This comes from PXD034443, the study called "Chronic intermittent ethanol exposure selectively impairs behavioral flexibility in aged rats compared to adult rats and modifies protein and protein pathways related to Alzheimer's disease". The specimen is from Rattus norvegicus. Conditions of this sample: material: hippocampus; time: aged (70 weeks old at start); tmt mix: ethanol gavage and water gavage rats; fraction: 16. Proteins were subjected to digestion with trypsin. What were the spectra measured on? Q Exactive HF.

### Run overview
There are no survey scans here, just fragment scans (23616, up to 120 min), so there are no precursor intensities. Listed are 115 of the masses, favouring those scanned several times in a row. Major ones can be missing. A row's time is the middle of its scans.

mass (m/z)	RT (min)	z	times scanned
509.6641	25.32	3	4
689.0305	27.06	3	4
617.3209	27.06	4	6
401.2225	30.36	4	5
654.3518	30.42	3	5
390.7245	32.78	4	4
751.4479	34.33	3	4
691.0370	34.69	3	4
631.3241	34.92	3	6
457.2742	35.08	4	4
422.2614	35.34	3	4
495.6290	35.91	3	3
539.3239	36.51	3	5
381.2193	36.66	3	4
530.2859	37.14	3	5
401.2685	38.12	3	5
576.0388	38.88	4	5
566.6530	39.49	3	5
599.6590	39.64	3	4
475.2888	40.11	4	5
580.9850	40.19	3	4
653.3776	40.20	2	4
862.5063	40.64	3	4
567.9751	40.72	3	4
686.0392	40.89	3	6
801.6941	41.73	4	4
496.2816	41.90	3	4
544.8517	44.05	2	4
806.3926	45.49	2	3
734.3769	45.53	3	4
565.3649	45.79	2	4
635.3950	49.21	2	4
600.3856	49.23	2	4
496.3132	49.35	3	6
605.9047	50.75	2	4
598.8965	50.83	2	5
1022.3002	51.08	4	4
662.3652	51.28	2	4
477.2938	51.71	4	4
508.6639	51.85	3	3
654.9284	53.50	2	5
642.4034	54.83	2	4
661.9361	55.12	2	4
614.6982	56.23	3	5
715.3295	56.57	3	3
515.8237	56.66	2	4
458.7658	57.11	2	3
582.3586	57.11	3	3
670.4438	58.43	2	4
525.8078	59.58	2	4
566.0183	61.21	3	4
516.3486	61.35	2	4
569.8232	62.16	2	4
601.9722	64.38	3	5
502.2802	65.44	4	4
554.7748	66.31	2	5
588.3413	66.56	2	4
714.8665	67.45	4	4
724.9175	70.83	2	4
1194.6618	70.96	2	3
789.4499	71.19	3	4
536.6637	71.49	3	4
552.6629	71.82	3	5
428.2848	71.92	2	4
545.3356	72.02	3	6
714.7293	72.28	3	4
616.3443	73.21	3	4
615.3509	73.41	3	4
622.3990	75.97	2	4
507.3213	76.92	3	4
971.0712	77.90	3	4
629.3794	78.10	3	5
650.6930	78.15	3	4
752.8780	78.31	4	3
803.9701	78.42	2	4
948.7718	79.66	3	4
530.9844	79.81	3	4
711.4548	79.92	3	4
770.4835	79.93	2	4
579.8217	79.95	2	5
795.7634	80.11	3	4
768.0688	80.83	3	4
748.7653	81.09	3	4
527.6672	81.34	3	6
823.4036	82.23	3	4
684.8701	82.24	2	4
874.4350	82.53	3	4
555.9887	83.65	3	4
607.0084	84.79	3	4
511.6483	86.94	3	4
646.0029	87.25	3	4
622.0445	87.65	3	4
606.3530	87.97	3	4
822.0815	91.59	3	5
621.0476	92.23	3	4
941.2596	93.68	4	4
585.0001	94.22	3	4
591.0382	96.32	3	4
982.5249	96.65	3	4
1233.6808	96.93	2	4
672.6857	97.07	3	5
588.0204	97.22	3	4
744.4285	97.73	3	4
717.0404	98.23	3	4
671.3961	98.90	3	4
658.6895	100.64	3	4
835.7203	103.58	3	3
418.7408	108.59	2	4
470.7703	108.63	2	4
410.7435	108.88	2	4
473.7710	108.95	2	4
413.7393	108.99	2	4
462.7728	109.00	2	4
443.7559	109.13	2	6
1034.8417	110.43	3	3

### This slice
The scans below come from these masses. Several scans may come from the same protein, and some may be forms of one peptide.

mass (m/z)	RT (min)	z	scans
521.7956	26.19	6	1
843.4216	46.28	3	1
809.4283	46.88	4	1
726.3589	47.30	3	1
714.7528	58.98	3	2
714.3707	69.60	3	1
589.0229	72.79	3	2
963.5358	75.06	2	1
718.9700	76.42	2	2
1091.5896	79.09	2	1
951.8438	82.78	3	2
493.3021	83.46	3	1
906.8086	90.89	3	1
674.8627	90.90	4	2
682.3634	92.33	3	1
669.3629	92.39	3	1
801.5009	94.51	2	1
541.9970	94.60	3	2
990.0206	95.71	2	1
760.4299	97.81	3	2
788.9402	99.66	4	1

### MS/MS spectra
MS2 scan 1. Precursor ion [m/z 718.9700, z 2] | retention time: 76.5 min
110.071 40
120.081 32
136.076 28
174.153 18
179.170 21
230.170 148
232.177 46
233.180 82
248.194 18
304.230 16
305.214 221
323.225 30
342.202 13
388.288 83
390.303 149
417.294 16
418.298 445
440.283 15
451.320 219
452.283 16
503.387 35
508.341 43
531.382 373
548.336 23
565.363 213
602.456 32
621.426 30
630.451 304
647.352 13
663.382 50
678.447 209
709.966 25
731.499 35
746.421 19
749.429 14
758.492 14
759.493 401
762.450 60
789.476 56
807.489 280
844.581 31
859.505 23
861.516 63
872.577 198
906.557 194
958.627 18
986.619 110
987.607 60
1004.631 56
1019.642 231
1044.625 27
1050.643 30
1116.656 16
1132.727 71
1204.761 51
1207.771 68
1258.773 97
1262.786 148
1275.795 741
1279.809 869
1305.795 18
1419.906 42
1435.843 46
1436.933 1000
Best candidate: (+304.21)-LLVELNK(+304.21)
ID confidence: firm
Assigned peaks: 451.32 = y1 +K(+304.21); 565.36 = y2 +N; 678.45 = y3 +L; 807.49 = y4 +E; 906.56 = y5 +V; 1019.64 = y6 +L; 418.30 = b1 +(+304.21)-L; 531.38 = b2 +L; 630.45 = b3 +V; 759.49 = b4 +E; 872.58 = b5 +L; 986.62 = b6 +N; 548.34 = y2-NH3; 789.48 = y4-H2O; 390.30 = a1; 503.39 = a2; 602.46 = a3; 731.50 = a4; 844.58 = a5; 958.63 = a6; 709.97 = p-H2O++; 1436.93 = p; 342.20 = int(LVE); 305.21 = whole tag

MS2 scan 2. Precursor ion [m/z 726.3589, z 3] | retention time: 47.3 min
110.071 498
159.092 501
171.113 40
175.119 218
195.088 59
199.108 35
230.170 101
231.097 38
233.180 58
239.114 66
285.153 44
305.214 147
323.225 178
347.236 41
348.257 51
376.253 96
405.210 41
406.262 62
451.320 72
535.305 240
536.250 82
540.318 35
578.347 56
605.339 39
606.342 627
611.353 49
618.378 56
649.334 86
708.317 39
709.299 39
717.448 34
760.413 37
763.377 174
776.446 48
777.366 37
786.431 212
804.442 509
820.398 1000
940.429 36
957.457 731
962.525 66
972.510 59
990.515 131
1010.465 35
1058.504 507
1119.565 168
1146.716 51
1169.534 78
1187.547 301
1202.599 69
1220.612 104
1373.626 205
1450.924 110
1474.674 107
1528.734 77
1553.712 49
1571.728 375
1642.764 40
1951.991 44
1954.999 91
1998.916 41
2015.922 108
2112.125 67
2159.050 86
Best candidate: (+304.21)-TEAPTWETHGNLMTER
ID confidence: firm
Assigned peaks: 175.12 = y1 +R; 405.21 = y3 +TE; 536.25 = y4 +M; 649.33 = y5 +L; 763.38 = y6 +N; 820.40 = y7 +G; 957.46 = y8 +H; 1058.50 = y9 +T; 1187.55 = y10 +E; 1373.63 = y11 +W; 1474.67 = y12 +T; 1571.73 = y13 +P; 1642.76 = y14 +A; 406.26 = b1 +(+304.21)-T; 535.31 = b2 +E; 606.34 = b3 +A; 804.44 = b5 +PT; 990.52 = b6 +W; 1119.57 = b7 +E; 1220.61 = b8 +T; 1528.73 = b11 +HGN; 940.43 = y8-NH3; 1169.53 = y10-H2O; 1553.71 = y13-H2O; 777.37 = y13-H2O++; 786.43 = b5-H2O; 972.51 = b6-H2O; 1202.60 = b8-H2O; 578.35 = a3; 776.45 = a5; 962.53 = a6; 171.11 = int(PT-CO); 195.09 = int(HG); 199.11 = int(PT); 231.10 = int(ET); 239.11 = int(TH); 285.15 = int(GNL); 110.07 = Imm-H; 159.09 = Imm-W; 305.21 = whole tag

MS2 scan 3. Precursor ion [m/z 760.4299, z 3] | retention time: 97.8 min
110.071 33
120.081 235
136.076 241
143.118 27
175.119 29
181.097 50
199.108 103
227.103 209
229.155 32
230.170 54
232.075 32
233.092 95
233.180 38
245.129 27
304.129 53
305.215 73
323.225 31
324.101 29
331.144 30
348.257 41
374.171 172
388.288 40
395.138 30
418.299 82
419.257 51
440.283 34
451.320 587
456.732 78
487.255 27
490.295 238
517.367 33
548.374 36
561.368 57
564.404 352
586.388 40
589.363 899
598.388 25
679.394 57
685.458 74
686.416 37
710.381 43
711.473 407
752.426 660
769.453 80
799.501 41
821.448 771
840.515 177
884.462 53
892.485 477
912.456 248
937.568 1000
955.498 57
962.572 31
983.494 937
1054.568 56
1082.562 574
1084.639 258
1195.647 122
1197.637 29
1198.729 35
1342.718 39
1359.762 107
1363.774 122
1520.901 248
Best candidate: (+304.21)-NAVYC(+57.02)AVIFPEFLK(+304.21)
ID confidence: firm
Assigned peaks: 451.32 = y1 +K(+304.21); 564.40 = y2 +L; 711.47 = y3 +F; 840.52 = y4 +E; 937.57 = y5 +P; 1084.64 = y6 +F; 419.26 = b1 +(+304.21)-N; 490.30 = b2 +A; 589.36 = b3 +V; 752.43 = b4 +Y; 912.46 = b5 +C(+57.02); 983.49 = b6 +A; 1082.56 = b7 +V; 1195.65 = b8 +I; 1342.72 = b9 +F; 561.37 = a3; 884.46 = a5; 955.50 = a6; 1054.57 = a7; 199.11 = int(PE-CO); 227.10 = int(PE); 232.08 = int(C(+57.02)A); 245.13 = int(FP); 324.10 = int(YC(+57.02)); 331.14 = int(C(+57.02)AV); 374.17 = int(FPE); 395.14 = int(YC(+57.02)A); 487.26 = int(IFPE); 120.08 = Imm-F; 136.08 = Imm-Y; 305.22 = whole tag

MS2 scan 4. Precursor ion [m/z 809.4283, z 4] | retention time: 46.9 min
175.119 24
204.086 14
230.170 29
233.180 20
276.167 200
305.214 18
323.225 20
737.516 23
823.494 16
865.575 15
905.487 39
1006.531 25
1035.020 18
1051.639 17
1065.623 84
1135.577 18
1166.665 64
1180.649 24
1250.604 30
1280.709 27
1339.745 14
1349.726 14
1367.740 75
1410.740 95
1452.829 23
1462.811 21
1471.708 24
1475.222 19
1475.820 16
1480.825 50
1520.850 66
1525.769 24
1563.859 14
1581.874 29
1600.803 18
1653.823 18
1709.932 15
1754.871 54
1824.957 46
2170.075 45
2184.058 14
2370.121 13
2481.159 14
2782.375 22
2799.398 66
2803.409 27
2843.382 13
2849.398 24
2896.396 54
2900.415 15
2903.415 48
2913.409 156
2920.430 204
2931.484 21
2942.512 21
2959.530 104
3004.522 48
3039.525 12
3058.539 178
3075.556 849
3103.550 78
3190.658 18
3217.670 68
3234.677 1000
Best candidate: (+304.21)-K(+304.21)QGEDNSITQDTEDLEK(+304.21)DTR
ID confidence: firm
Assigned peaks: 175.12 = y1 +R; 276.17 = y2 +T; 823.49 = y4 +K(+304.21)D; 1065.62 = y6 +LE; 1180.65 = y7 +D; 1410.74 = y9 +TE; 1525.77 = y10 +D; 1653.82 = y11 +Q; 1754.87 = y12 +T; 1035.02 = y15++ +NSI; 2184.06 = y16 +D; 2370.12 = y18 +GE; 737.52 = b1 +(+304.21)-K(+304.21); 865.58 = b2 +Q; 1051.64 = b4 +GE; 1166.67 = b5 +D; 1280.71 = b6 +N; 1367.74 = b7 +S; 1480.83 = b8 +I; 1581.87 = b9 +T; 1709.93 = b10 +Q; 1824.96 = b11 +D; 2170.08 = b14 +TED; 2959.53 = b18; 2481.16 = y19-NH3; 1349.73 = b7-H2O; 1462.81 = b8-H2O; 1563.86 = b9-H2O; 2942.51 = b18-NH3; 1339.75 = a7; 1452.83 = a8; 3234.68 = p; 305.21 = whole tag

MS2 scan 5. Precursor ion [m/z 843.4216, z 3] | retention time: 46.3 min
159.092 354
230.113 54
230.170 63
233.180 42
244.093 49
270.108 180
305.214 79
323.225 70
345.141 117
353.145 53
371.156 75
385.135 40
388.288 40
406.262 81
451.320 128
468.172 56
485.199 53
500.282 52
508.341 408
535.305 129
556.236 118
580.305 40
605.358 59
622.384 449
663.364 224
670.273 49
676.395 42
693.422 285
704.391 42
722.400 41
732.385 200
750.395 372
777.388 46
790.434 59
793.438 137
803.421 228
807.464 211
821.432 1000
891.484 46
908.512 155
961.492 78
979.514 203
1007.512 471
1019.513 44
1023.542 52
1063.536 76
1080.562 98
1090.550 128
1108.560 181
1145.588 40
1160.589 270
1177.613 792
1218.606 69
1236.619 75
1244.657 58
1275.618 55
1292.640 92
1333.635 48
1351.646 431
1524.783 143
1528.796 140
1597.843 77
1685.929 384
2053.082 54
Best candidate: (+304.21)-TEQSAWTQDPGDTNANGK(+304.21)
ID confidence: firm
Assigned peaks: 451.32 = y1 +K(+304.21); 508.34 = y2 +G; 622.38 = y3 +N; 693.42 = y4 +A; 807.46 = y5 +N; 908.51 = y6 +T; 1023.54 = y7 +D; 1080.56 = y8 +G; 1177.61 = y9 +P; 1292.64 = y10 +D; 406.26 = b1 +(+304.21)-T; 535.31 = b2 +E; 663.36 = b3 +Q; 750.40 = b4 +S; 821.43 = b5 +A; 1007.51 = b6 +W; 1108.56 = b7 +T; 1236.62 = b8 +Q; 1351.65 = b9 +D; 605.36 = y3-NH3; 676.40 = y4-NH3; 790.43 = y5-NH3; 891.48 = y6-NH3; 1063.54 = y8-NH3; 1160.59 = y9-NH3; 580.31 = y9-H2O++; 1275.62 = y10-NH3; 732.39 = b4-H2O; 803.42 = b5-H2O; 1090.55 = b7-H2O; 1218.61 = b8-H2O; 1333.64 = b9-H2O; 722.40 = a4; 793.44 = a5; 979.51 = a6; 230.11 = int(TQ); 244.09 = int(QD); 270.11 = int(DPG); 345.14 = int(EQS); 371.16 = int(PGDT); 385.14 = int(DPGD); 485.20 = int(PGDTN); 556.24 = int(PGDTNA); 159.09 = Imm-W; 305.21 = whole tag

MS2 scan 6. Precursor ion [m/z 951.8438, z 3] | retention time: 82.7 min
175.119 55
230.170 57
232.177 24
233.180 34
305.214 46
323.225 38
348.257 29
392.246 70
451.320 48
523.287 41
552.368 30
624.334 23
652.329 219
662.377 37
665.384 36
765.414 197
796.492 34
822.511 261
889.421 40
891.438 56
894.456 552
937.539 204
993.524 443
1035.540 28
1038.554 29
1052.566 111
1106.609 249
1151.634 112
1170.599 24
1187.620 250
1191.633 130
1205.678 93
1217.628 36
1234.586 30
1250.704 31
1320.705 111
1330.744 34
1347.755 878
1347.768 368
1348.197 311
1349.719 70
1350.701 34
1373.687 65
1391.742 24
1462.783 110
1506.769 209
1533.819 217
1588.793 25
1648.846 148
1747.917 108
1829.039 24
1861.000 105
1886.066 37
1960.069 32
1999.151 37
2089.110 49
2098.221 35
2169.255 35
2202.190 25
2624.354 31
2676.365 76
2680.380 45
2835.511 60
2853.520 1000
Best candidate: (+304.21)-SMEIEVLVDADPVVDN(+0.98)SQK(+304.21)R
ID confidence: firm
Assigned peaks: 175.12 = y1 +R; 822.51 = y4 +SQK(+304.21); 937.54 = y5 +N(+0.98); 1052.57 = y6 +D; 1151.63 = y7 +V; 1250.70 = y8 +V; 1347.76 = y9 +P; 1462.78 = y10 +D; 1533.82 = y11 +A; 1648.85 = y12 +D; 1747.92 = y13 +V; 1861.00 = y14 +L; 1960.07 = y15 +V; 2089.11 = y16 +E; 2202.19 = y17 +I; 392.25 = b1 +(+304.21)-S; 523.29 = b2 +M; 652.33 = b3 +E; 765.41 = b4 +I; 894.46 = b5 +E; 993.52 = b6 +V; 1106.61 = b7 +L; 1205.68 = b8 +V; 1320.71 = b9 +D; 1391.74 = b10 +A; 1506.77 = b11 +D; 1035.54 = y6-NH3; 624.33 = a3; 2853.52 = p; 305.21 = whole tag

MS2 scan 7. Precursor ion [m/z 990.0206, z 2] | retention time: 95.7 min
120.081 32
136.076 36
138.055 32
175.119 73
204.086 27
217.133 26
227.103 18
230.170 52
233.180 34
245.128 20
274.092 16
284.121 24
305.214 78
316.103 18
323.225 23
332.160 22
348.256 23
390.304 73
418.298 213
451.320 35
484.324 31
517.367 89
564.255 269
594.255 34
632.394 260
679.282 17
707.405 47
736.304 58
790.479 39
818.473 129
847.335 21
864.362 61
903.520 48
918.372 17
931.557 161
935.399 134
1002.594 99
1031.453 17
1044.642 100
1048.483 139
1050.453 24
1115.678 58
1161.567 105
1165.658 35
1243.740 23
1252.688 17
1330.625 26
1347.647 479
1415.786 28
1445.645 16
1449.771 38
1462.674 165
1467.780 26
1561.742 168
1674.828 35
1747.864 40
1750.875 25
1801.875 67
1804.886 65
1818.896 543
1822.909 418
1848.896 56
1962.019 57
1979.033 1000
Best candidate: (+304.21)-LVDWLLAQGDC(+57.02)QTR
ID confidence: firm
Assigned peaks: 175.12 = y1 +R; 564.26 = y4 +C(+57.02)QT; 679.28 = y5 +D; 736.30 = y6 +G; 864.36 = y7 +Q; 935.40 = y8 +A; 1048.48 = y9 +L; 1161.57 = y10 +L; 1347.65 = y11 +W; 1462.67 = y12 +D; 1561.74 = y13 +V; 418.30 = b1 +(+304.21)-L; 517.37 = b2 +V; 632.39 = b3 +D; 818.47 = b4 +W; 931.56 = b5 +L; 1044.64 = b6 +L; 1115.68 = b7 +A; 1243.74 = b8 +Q; 1415.79 = b10 +GD; 847.34 = y7-NH3; 918.37 = y8-NH3; 1031.45 = y9-NH3; 1330.63 = y11-NH3; 1445.65 = y12-NH3; 390.30 = a1; 790.48 = a4; 1979.03 = p; 305.21 = whole tag

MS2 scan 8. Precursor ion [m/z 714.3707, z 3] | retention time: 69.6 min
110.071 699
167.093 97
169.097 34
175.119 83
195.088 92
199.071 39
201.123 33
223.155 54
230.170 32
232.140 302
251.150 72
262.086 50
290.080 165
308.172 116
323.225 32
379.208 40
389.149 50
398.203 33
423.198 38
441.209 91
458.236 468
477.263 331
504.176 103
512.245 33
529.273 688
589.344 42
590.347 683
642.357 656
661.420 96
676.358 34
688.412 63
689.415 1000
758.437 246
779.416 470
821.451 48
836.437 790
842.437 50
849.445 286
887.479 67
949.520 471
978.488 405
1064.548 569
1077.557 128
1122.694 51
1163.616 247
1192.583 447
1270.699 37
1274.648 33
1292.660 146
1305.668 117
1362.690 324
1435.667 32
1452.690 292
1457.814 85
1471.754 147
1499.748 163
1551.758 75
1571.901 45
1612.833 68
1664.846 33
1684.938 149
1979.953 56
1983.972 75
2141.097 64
Best candidate: (+304.21)-GDLVC(+57.02)EVDLGHLAPEGR
ID confidence: firm
Assigned peaks: 175.12 = y1 +R; 232.14 = y2 +G; 458.24 = y4 +PE; 529.27 = y5 +A; 642.36 = y6 +L; 779.42 = y7 +H; 836.44 = y8 +G; 949.52 = y9 +L; 1064.55 = y10 +D; 1163.62 = y11 +V; 1292.66 = y12 +E; 1452.69 = y13 +C(+57.02); 1551.76 = y14 +V; 1664.85 = y15 +L; 477.26 = b2 +(+304.21)-GD; 590.35 = b3 +L; 689.42 = b4 +V; 849.45 = b5 +C(+57.02); 978.49 = b6 +E; 1077.56 = b7 +V; 1192.58 = b8 +D; 1305.67 = b9 +L; 1362.69 = b10 +G; 1499.75 = b11 +H; 1612.83 = b12 +L; 842.44 = b13++ +A; 441.21 = y4-NH3; 512.25 = y5-NH3; 1274.65 = y12-H2O; 1435.67 = y13-NH3; 661.42 = a4; 821.45 = a5; 1471.75 = a11; 2141.10 = p; 167.09 = int(GH-CO); 169.10 = int(AP); 195.09 = int(GH); 223.16 = int(HL-CO); 251.15 = int(HL); 262.09 = int(C(+57.02)E-CO); 290.08 = int(C(+57.02)E); 308.17 = int(LGH); 379.21 = int(GHLA); 389.15 = int(VC(+57.02)E); 423.20 = int(DLGH); 504.18 = int(C(+57.02)EVD); 110.07 = Imm-H

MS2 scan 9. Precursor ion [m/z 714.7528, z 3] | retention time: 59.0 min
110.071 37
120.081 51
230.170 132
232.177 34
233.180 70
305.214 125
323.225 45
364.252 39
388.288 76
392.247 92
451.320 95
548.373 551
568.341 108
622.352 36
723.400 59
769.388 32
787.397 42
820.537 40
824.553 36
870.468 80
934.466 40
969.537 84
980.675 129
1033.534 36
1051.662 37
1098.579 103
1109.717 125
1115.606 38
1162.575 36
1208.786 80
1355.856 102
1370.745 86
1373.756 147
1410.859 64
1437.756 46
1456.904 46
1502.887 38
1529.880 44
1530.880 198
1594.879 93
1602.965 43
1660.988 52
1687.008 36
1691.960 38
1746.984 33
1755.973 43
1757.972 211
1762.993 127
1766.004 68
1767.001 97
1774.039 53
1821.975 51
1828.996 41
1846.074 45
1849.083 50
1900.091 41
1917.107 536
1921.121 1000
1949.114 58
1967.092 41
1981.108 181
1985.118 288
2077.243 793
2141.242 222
Best candidate: (+304.21)-SM(+15.99)FTFVEK(+304.21)PK(+304.21)
ID confidence: firm
Assigned peaks: 451.32 = y1 +K(+304.21); 548.37 = y2 +P; 980.68 = y3 +K(+304.21); 1109.72 = y4 +E; 1208.79 = y5 +V; 1355.86 = y6 +F; 1456.90 = y7 +T; 392.25 = b1 +(+304.21)-S; 787.40 = b4 +M(+15.99)FT; 934.47 = b5 +F; 1033.53 = b6 +V; 1162.58 = b7 +E; 1594.88 = b8 +K(+304.21); 1687.01 = y9-CH4SO; 622.35 = b3-CH4SO; 723.40 = b4-CH4SO; 769.39 = b4-H2O; 870.47 = b5-CH4SO; 969.54 = b6-CH4SO; 1098.58 = b7-CH4SO; 1530.88 = b8-CH4SO; 364.25 = a1; 120.08 = Imm-F; 305.21 = whole tag

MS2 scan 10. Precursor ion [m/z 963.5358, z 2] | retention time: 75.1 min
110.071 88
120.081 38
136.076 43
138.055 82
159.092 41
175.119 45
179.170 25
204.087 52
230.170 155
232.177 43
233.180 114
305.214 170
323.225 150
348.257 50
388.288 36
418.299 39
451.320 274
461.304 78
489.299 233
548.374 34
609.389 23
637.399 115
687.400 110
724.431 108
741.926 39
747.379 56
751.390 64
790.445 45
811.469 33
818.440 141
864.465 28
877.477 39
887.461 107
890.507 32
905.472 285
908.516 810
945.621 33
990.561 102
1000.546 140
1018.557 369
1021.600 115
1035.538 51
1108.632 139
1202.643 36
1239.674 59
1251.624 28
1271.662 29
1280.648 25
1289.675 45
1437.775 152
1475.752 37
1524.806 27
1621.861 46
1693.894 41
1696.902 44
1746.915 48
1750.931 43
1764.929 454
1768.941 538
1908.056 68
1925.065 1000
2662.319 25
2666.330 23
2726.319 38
Best candidate: (+304.21)-PSPTMSLPSSWK(+304.21)
ID confidence: firm
Assigned peaks: 451.32 = y1 +K(+304.21); 637.40 = y2 +W; 724.43 = y3 +S; 811.47 = y4 +S; 908.52 = y5 +P; 1021.60 = y6 +L; 1108.63 = y7 +S; 1239.67 = y8 +M; 1437.78 = y10 +PT; 1524.81 = y11 +S; 489.30 = b2 +(+304.21)-PS; 687.40 = b4 +PT; 818.44 = b5 +M; 905.47 = b6 +S; 1018.56 = b7 +L; 1202.64 = b9 +PS; 1289.68 = b10 +S; 1475.75 = b11 +W; 890.51 = y5-H2O; 887.46 = b6-H2O; 1000.55 = b7-H2O; 1271.66 = b10-H2O; 461.30 = a2; 790.45 = a5; 877.48 = a6; 990.56 = a7; 159.09 = Imm-W; 305.21 = whole tag

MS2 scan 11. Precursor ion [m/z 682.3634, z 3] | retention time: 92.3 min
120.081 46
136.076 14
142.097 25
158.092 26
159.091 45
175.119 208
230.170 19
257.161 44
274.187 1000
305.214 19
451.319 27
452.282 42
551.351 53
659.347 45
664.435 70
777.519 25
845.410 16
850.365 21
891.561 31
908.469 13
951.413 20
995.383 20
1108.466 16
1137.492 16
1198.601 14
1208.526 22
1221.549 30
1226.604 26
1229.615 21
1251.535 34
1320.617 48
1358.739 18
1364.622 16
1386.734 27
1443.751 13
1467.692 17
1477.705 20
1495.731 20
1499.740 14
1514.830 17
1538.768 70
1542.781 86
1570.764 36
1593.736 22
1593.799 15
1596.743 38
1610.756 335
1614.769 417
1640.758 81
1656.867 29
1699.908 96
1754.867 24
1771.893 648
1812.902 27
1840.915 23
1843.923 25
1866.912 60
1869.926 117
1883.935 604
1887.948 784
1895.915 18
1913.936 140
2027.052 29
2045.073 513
Best candidate: (+304.21)-FVLINWTGEGVNDVR, carrying a sodium ion in place of a proton (+21.982 Da) at an undetermined site
ID confidence: good
Assigned peaks: 175.12 = y1 +R; 274.19 = y2 +V; 659.35 = y6; 1593.80 = y14; 452.28 = b1 +(+304.21)-F; 551.35 = b2 +V; 664.44 = b3 +L; 777.52 = b4 +I; 891.56 = b5 +N; 1386.73 = b9; 1443.75 = b10 +G; 1656.87 = b12 +VN; 1771.89 = b13 +D; 158.09 = y1-NH3; 257.16 = y2-NH3; 850.37 = y8-NH3; 951.41 = y9-NH3; 1137.49 = y10-NH3; 1251.54 = y11-NH3; 1364.62 = y12-NH3; 1477.71 = y13-NH3; 1754.87 = b13-NH3; 1358.74 = a9; 2045.07 = p; 120.08 = Imm-F; 159.09 = Imm-W; 305.21 = whole tag

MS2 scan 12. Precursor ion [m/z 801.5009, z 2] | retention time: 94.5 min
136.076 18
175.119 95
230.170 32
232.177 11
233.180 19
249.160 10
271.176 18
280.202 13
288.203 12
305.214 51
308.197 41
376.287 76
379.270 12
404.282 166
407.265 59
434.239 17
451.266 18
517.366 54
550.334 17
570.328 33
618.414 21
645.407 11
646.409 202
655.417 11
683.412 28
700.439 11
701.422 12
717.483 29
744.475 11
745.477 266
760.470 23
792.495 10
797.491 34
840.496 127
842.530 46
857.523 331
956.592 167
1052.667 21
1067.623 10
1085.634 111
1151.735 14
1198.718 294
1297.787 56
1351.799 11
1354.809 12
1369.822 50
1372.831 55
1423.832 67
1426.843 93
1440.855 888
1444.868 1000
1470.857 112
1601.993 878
Best candidate: (+304.21)-VLEVPPIVYLR
ID confidence: firm
Assigned peaks: 175.12 = y1 +R; 288.20 = y2 +L; 451.27 = y3 +Y; 550.33 = y4 +V; 760.47 = y6 +PI; 857.52 = y7 +P; 956.59 = y8 +V; 1085.63 = y9 +E; 1198.72 = y10 +L; 404.28 = b1 +(+304.21)-V; 517.37 = b2 +L; 646.41 = b3 +E; 745.48 = b4 +V; 842.53 = b5 +P; 1052.67 = b7 +PI; 1151.74 = b8 +V; 271.18 = y2-NH3; 434.24 = y3-NH3; 840.50 = y7-NH3; 1067.62 = y9-H2O; 376.29 = a1; 618.41 = a3; 717.48 = a4; 792.50 = p-H2O++; 1601.99 = p; 308.20 = int(PPI); 407.27 = int(VPPI); 570.33 = int(PPIVY); 683.41 = int(PPIVYL); 136.08 = Imm-Y; 305.21 = whole tag

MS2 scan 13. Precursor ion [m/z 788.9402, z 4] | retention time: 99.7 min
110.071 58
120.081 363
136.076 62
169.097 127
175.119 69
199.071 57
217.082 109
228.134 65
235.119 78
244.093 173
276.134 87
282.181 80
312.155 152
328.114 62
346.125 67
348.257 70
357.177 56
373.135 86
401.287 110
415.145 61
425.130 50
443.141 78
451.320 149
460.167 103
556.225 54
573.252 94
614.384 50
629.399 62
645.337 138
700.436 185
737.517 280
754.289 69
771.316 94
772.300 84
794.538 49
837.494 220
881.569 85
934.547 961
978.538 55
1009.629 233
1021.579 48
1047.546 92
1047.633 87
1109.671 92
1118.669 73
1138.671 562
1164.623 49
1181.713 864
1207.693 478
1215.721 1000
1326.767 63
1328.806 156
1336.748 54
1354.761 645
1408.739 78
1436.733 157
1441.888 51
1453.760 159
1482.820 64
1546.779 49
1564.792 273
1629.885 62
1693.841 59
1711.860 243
Best candidate: (+304.21)-K(+304.21)GSQEC(+47.98)FQFILPALPHAIDLLR
ID confidence: good
Assigned peaks: 175.12 = y1 +R; 401.29 = y3 +LL; 629.40 = y5 +ID; 700.44 = y6 +A; 837.49 = y7 +H; 934.55 = y8 +P; 1047.63 = y9 +L; 1118.67 = y10 +A; 1215.72 = y11 +P; 1328.81 = y12 +L; 1441.89 = y13 +I; 737.52 = b1 +(+304.21)-K(+304.21); 794.54 = b2 +G; 881.57 = b3 +S; 1009.63 = b4 +Q; 1138.67 = b5 +E; 645.34 = b6++ +C(+47.98); 1436.73 = b7 +F; 1564.79 = b8 +Q; 1711.86 = b9 +F; 1546.78 = b8-H2O; 1693.84 = b9-H2O; 1408.74 = a7; 169.10 = int(PA); 235.12 = int(PH); 276.13 = int(FQ); 282.18 = int(LPA); 110.07 = Imm-H; 120.08 = Imm-F

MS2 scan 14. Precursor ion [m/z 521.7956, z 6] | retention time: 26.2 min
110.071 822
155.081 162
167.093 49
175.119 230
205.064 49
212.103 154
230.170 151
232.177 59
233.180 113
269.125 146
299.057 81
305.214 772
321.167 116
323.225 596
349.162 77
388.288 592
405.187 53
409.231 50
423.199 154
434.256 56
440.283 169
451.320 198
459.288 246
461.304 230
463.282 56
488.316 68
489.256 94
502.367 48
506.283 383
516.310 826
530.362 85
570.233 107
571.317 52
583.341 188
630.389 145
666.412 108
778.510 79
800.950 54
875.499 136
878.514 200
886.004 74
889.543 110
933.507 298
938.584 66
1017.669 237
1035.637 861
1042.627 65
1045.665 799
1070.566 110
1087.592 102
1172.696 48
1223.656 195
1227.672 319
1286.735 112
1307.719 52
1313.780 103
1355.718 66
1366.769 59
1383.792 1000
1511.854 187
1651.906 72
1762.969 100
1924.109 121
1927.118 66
Best candidate: (+304.21)-PGGPK(+304.21)PGGGP(+15.99)GMGAPGGHPK(+304.21)PPHR
ID confidence: fair
Alternatives: (+304.21)-PGGPK(+304.21)PGGGPGM(+15.99)GAPGGHPK(+304.21)PPHR - speculative; (+304.21)-PGGPK(+304.21)P(+15.99)GGGPGMGAPGGHPK(+304.21)PPHR - speculative
The doubt is over which residue is modified.
Assigned peaks, taking the likeliest candidate: 175.12 = y1 +R; 409.23 = y3 +PH; 506.28 = y4 +P; 938.58 = y5 +K(+304.21); 1035.64 = y6 +P; 1172.70 = y7 +H; 1286.74 = y9 +GG; 1383.79 = y10 +P; 1511.85 = y12 +GA; 459.29 = b2 +(+304.21)-PG; 516.31 = b3 +G; 1045.67 = b5 +PK(+304.21); 1313.78 = b9; 489.26 = y4-NH3; 1366.77 = y10-NH3; 488.32 = a3; 1017.67 = a5; 155.08 = int(GP); 212.10 = int(GGP); 269.13 = int(PGGG); 349.16 = int(PGGH); 502.37 = int(PK(+304.21)-CO); 530.36 = int(PK(+304.21)); 878.51 = int(PGGHPK(+304.21)); 110.07 = Imm-H; 305.21 = whole tag

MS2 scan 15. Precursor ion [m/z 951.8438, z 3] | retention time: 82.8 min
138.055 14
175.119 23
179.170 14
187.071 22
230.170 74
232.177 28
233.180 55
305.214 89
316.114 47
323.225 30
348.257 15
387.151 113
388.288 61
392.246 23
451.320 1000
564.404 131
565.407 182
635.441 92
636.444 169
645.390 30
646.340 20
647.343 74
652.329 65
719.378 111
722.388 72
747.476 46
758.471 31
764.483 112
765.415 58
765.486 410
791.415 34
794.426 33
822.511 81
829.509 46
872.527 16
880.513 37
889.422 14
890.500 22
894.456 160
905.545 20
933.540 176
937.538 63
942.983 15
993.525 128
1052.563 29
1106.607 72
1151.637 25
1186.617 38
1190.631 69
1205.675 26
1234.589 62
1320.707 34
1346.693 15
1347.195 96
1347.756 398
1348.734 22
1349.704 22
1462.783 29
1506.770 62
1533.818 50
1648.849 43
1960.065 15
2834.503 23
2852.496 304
The same precursor as scan 6 and at about the same time. Shared peaks include scan 6's y5, y6, y7, y9, y10, y11, y12 and y15.
Best candidate: (+304.21)-SMEIEVLVDADPVVDN(+0.98)SQK(+304.21)R
ID confidence: firm
Assigned peaks: 175.12 = y1 +R; 822.51 = y4 +SQK(+304.21); 937.54 = y5 +N(+0.98); 1052.56 = y6 +D; 1151.64 = y7 +V; 1347.76 = y9 +PV; 1462.78 = y10 +D; 1533.82 = y11 +A; 1648.85 = y12 +D; 1960.07 = y15 +VLV; 392.25 = b1 +(+304.21)-S; 652.33 = b3 +ME; 765.42 = b4 +I; 894.46 = b5 +E; 993.53 = b6 +V; 1106.61 = b7 +L; 1205.68 = b8 +V; 1320.71 = b9 +D; 1506.77 = b11 +AD; 305.21 = whole tag

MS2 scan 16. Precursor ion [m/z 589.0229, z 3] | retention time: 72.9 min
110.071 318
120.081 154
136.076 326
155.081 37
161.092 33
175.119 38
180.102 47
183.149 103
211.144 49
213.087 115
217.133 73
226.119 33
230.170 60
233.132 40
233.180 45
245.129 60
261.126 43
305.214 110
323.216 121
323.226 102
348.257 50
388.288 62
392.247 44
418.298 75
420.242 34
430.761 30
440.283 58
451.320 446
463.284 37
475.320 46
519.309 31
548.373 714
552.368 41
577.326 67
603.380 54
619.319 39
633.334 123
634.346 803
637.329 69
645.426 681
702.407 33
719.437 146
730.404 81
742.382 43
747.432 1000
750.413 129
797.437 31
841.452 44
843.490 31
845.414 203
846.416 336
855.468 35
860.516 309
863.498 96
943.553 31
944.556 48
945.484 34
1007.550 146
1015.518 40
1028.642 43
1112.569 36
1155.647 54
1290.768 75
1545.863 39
Best candidate: (+304.21)-SANGLLM(+15.99)LPPK(+304.21)
ID confidence: firm
Assigned peaks: 451.32 = y1 +K(+304.21); 548.37 = y2 +P; 645.43 = y3 +P; 323.22 = y3++; 392.25 = b1 +(+304.21)-S; 463.28 = b2 +A; 577.33 = b3 +N; 634.35 = b4 +G; 747.43 = b5 +L; 860.52 = b6 +L; 1007.55 = b7 +M(+15.99); 730.40 = b5-NH3; 843.49 = b6-NH3; 943.55 = b7-CH4SO; 719.44 = a5; 183.15 = int(LP-CO); 211.14 = int(LP); 233.13 = int(LM(+15.99)-CO); 261.13 = int(LM(+15.99)); 305.21 = whole tag

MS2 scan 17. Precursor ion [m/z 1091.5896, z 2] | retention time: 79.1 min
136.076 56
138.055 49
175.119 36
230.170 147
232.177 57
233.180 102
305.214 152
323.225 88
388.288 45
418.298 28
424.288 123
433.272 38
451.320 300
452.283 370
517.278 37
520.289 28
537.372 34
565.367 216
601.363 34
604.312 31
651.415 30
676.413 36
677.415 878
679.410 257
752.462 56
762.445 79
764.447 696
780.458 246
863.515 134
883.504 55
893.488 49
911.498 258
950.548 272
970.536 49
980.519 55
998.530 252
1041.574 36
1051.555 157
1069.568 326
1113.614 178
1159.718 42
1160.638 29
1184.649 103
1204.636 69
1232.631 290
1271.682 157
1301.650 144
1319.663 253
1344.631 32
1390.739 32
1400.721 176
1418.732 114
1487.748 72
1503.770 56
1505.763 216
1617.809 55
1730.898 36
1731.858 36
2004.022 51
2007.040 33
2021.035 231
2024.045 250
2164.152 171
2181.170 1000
Best candidate: (+304.21)-FLNTMSAYSVSPEK(+304.21)
ID confidence: firm
Assigned peaks: 451.32 = y1 +K(+304.21); 677.42 = y3 +PE; 764.45 = y4 +S; 863.52 = y5 +V; 950.55 = y6 +S; 1113.61 = y7 +Y; 1184.65 = y8 +A; 1271.68 = y9 +S; 1503.77 = y11 +TM; 1617.81 = y12 +N; 1730.90 = y13 +L; 452.28 = b1 +(+304.21)-F; 565.37 = b2 +L; 679.41 = b3 +N; 780.46 = b4 +T; 911.50 = b5 +M; 998.53 = b6 +S; 1069.57 = b7 +A; 1232.63 = b8 +Y; 1319.66 = b9 +S; 1418.73 = b10 +V; 1505.76 = b11 +S; 1731.86 = b13 +PE; 762.45 = b4-H2O; 893.49 = b5-H2O; 980.52 = b6-H2O; 1051.56 = b7-H2O; 1301.65 = b9-H2O; 1400.72 = b10-H2O; 1487.75 = b11-H2O; 424.29 = a1; 537.37 = a2; 651.42 = a3; 752.46 = a4; 883.50 = a5; 970.54 = a6; 1041.57 = a7; 1204.64 = a8; 1390.74 = a10; 136.08 = Imm-Y; 305.21 = whole tag

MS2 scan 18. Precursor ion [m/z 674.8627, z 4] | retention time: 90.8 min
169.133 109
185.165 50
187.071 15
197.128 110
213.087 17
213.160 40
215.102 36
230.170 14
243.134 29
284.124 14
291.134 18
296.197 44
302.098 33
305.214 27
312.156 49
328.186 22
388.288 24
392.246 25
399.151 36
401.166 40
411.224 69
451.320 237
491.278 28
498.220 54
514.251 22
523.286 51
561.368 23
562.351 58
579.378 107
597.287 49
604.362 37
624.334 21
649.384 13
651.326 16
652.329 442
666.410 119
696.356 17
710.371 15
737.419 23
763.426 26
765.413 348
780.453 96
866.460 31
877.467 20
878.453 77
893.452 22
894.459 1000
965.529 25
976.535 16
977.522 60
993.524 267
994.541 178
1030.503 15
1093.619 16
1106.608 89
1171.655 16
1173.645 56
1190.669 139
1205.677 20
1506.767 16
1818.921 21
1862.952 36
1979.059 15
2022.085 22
Compared with scan 6, the neutral mass is about 157.09 Da lighter. The peaks in common include that scan's b2, b3, b4, b5, b6, b7, b8 and b11. Shifted by that mass: that scan's y5 to 780.45 (y4 here), y7 to 994.54 (y6 here), y8 to 1093.62 (y7 here), y9 to 1190.67 (y8 here).
Best candidate: (+304.21)-SMEIEVLVDADPVVDNSQK(+304.21)
ID confidence: firm
Assigned peaks: 451.32 = y1 +K(+304.21); 579.38 = y2 +Q; 666.41 = y3 +S; 780.45 = y4 +N; 994.54 = y6 +VD; 1093.62 = y7 +V; 1190.67 = y8 +P; 392.25 = b1 +(+304.21)-S; 523.29 = b2 +M; 652.33 = b3 +E; 765.41 = b4 +I; 894.46 = b5 +E; 993.52 = b6 +V; 1106.61 = b7 +L; 1205.68 = b8 +V; 1506.77 = b11 +DAD; 561.37 = y2-H2O; 562.35 = y2-NH3; 649.38 = y3-NH3; 763.43 = y4-NH3; 877.47 = y5-H2O; 878.45 = y5-NH3; 976.54 = y6-H2O; 977.52 = y6-NH3; 1173.65 = y8-NH3; 624.33 = a3; 737.42 = a4; 866.46 = a5; 965.53 = a6; 169.13 = int(PV-CO); 185.17 = int(VL-CO); 187.07 = int(DA); 197.13 = int(PV); 213.09 = int(DP); 213.16 = int(VL); 215.10 = int(VD); 243.13 = int(EI); 284.12 = int(ADP); 296.20 = int(PVV); 302.10 = int(DAD); 312.16 = int(DPV); 328.19 = int(LVD); 399.15 = int(DADP); 401.17 = int(VDAD); 411.22 = int(DPVV); 305.21 = whole tag

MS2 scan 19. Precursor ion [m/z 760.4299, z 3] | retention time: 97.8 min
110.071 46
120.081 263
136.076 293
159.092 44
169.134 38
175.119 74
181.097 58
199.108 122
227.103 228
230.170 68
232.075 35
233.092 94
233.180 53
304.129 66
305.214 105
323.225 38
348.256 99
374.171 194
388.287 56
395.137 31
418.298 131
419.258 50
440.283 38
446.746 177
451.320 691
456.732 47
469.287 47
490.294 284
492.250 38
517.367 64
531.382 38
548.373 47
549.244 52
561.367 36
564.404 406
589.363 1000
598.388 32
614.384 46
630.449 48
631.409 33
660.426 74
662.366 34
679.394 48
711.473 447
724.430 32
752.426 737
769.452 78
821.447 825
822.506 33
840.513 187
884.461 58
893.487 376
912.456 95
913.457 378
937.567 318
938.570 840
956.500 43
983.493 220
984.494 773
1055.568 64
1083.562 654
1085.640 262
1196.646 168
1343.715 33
Same precursor as scan 3 and at about the same time. The peaks in common include that scan's b4, b5, b6, y1, y2, y3, y4 and y5.
Best candidate: (+304.21)-NAVYC(+57.02)AVIFPEFLK(+304.21)
ID confidence: firm
Assigned peaks: 451.32 = y1 +K(+304.21); 564.40 = y2 +L; 711.47 = y3 +F; 840.51 = y4 +E; 937.57 = y5 +P; 469.29 = y5++; 419.26 = b1 +(+304.21)-N; 490.29 = b2 +A; 589.36 = b3 +V; 752.43 = b4 +Y; 912.46 = b5 +C(+57.02); 983.49 = b6 +A; 822.51 = y4-H2O; 561.37 = a3; 724.43 = a4; 884.46 = a5; 199.11 = int(PE-CO); 227.10 = int(PE); 232.08 = int(C(+57.02)A); 374.17 = int(FPE); 395.14 = int(YC(+57.02)A); 120.08 = Imm-F; 136.08 = Imm-Y; 305.21 = whole tag

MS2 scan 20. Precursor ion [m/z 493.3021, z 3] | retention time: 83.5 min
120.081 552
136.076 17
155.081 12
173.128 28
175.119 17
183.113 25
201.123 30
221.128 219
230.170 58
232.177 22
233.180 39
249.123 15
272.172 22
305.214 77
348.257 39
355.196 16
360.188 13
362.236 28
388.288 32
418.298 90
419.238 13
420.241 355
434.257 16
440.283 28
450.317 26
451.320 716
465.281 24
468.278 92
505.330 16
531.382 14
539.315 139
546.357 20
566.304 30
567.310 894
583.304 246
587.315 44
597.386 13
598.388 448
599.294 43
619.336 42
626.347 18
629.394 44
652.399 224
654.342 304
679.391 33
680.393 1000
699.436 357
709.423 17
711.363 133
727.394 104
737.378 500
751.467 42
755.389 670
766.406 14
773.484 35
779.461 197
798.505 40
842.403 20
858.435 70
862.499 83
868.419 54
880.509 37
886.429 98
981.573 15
Best candidate: (+304.21)-DFLVTFK(+304.21)
ID confidence: firm
Assigned peaks: 451.32 = y1 +K(+304.21); 598.39 = y2 +F; 699.44 = y3 +T; 798.51 = y4 +V; 420.24 = b1 +(+304.21)-D; 567.31 = b2 +F; 680.39 = b3 +L; 779.46 = b4 +V; 880.51 = b5 +T; 862.50 = b5-H2O; 539.32 = a2; 652.40 = a3; 751.47 = a4; 173.13 = int(VT-CO); 183.11 = int(VT-H2O); 201.12 = int(VT); 221.13 = int(TF-CO); 249.12 = int(TF); 120.08 = Imm-F; 305.21 = whole tag

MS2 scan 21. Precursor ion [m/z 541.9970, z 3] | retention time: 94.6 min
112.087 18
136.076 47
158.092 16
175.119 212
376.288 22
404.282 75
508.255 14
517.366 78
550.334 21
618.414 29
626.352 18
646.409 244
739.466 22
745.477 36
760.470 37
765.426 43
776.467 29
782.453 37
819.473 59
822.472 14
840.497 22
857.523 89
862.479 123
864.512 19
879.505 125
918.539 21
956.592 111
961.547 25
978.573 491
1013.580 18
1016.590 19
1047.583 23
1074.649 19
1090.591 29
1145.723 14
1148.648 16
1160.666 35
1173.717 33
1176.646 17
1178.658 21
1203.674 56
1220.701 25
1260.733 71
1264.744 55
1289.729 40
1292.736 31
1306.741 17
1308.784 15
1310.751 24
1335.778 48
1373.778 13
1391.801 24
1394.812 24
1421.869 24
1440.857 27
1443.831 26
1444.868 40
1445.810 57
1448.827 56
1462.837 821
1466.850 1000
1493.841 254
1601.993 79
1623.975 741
Best candidate: none found

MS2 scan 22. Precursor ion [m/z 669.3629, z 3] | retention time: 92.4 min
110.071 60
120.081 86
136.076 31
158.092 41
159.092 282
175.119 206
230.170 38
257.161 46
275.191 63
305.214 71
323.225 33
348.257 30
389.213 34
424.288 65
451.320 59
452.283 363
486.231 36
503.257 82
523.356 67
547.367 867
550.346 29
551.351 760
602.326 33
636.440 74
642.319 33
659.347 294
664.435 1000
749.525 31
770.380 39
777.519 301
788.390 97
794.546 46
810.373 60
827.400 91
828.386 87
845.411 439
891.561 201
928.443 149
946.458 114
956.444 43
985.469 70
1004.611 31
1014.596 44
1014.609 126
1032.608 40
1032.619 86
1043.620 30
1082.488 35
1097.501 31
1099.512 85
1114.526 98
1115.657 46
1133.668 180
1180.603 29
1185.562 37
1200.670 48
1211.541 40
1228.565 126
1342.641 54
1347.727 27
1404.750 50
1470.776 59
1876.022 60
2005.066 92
Best candidate: no peptide assigned

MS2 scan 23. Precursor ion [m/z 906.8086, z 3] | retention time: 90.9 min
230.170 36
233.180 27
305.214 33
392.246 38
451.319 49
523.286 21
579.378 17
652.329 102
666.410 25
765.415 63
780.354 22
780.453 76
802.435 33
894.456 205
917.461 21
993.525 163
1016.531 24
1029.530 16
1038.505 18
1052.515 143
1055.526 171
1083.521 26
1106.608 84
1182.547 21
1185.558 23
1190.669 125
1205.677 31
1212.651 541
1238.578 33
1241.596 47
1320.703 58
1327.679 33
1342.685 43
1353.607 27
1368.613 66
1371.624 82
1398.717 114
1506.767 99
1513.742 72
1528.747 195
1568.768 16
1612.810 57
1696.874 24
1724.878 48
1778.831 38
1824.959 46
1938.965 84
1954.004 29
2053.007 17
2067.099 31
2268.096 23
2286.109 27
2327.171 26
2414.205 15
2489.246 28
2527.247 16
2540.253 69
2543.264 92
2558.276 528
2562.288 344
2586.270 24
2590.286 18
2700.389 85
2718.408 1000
Against scan 18, the neutral mass is about 21.98 Da heavier. The peaks in common include that scan's b6, b7, b8, y1, y2, y3, y4 and y8. Shifted by that mass: scan 18's b11 to 1528.75.
Best candidate: (+304.21)-SMEIEVLVDADPVVDNSQK(+304.21) plus a sodium ion in place of a proton (+21.982 Da), site not determined
ID confidence: good
Assigned peaks: 451.32 = y1 +K(+304.21); 579.38 = y2 +Q; 666.41 = y3 +S; 780.45 = y4 +N; 1190.67 = y8; 1327.68 = y9 +D(+21.98); 1398.72 = y10 +A; 1513.74 = y11 +D; 1612.81 = y12 +V; 1824.96 = y14 +VL; 1954.00 = y15 +E; 2067.10 = y16 +I; 2327.17 = y18 +ME; 392.25 = b1 +(+304.21)-S; 523.29 = b2 +M; 652.33 = b3 +E; 765.42 = b4 +I; 894.46 = b5 +E; 993.53 = b6 +V; 1106.61 = b7 +L; 1205.68 = b8 +V; 1320.70 = b9 +D; 1528.75 = b11 +AD(+21.98); 1724.88 = b13 +PV; 1938.97 = b15 +VD; 2053.01 = b16 +N; 2268.10 = b18 +SQ; 1696.87 = a13; 2718.41 = p; 305.21 = whole tag

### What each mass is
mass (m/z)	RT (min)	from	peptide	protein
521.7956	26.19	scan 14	(+304.21)-PGGPK(+304.21)PGGGP(+15.99)GMGAPGGHPK(+304.21)PPHR (site uncertain)	Sfpq
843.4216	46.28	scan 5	(+304.21)-TEQSAWTQDPGDTNANGK(+304.21)	Mtdh
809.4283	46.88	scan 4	(+304.21)-K(+304.21)QGEDNSITQDTEDLEK(+304.21)DTR	Mtdh
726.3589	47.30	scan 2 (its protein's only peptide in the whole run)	(+304.21)-TEAPTWETHGNLMTER	Nup188 (rests on one peptide)
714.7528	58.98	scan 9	(+304.21)-SM(+15.99)FTFVEK(+304.21)PK(+304.21)	Synpo
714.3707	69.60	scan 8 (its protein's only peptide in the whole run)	(+304.21)-GDLVC(+57.02)EVDLGHLAPEGR	Ptgr3 (rests on one peptide)
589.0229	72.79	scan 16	(+304.21)-SANGLLM(+15.99)LPPK(+304.21)	Gphn
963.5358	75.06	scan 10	(+304.21)-PSPTMSLPSSWK(+304.21)	Synpo
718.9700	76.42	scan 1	(+304.21)-LLVELNK(+304.21)	Prex1
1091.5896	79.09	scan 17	(+304.21)-FLNTMSAYSVSPEK(+304.21)	Acp6
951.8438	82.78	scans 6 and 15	(+304.21)-SMEIEVLVDADPVVDN(+0.98)SQK(+304.21)R	Acot7
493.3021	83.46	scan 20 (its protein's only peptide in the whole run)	(+304.21)-DFLVTFK(+304.21)	Ptpre (rests on one peptide)
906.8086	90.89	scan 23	(+304.21)-SMEIEVLVDADPVVDNSQK(+304.21), carrying a sodium ion in place of a proton (+21.982 Da) at an undetermined site	Acot7
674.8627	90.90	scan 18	(+304.21)-SMEIEVLVDADPVVDNSQK(+304.21)	Acot7
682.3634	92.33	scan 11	(+304.21)-FVLINWTGEGVNDVR + a sodium ion in place of a proton (+21.982 Da) (site open)	Dbnl
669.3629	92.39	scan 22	unassigned	-
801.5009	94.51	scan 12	(+304.21)-VLEVPPIVYLR	Acot7
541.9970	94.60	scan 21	unassigned	-
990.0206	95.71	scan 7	(+304.21)-LVDWLLAQGDC(+57.02)QTR	Prex1
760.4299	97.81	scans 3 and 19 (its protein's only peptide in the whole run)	(+304.21)-NAVYC(+57.02)AVIFPEFLK(+304.21)	Fhip1b (rests on one peptide)
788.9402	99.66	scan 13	(+304.21)-K(+304.21)GSQEC(+47.98)FQFILPALPHAIDLLR	Gphn

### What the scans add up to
- Scans 1 and 7: 2 peptides of Phosphatidylinositol 3,4,5-trisphosphate-dependent Rac exchanger 1 protein (Prex1, A0A8I6GLR6). These scans cover residues 153-159 and 543-556 of its 1646 residues.
- Scans 4 and 5: 2 peptides of Protein LYRIC (Mtdh, Q9Z1W6). These scans cover residues 316-333 and 450-469 of its 581 residues.
- Scans 6, 12, 15, 18 and 23: 3 peptides of Cytosolic acyl coenzyme A thioester hydrolase (Acot7, Q64559). These scans cover residues 174-184 and 304-323 of its 381 residues.
- Scans 9 and 10: 2 peptides of Synaptopodin (Synpo, Q9Z327). These scans cover residues 612-621 and 741-752 of its 931 residues.
- Scans 13 and 16: 2 peptides of Gephyrin (Gphn, Q03555). These scans cover residues 162-183 and 737-747 of its 768 residues.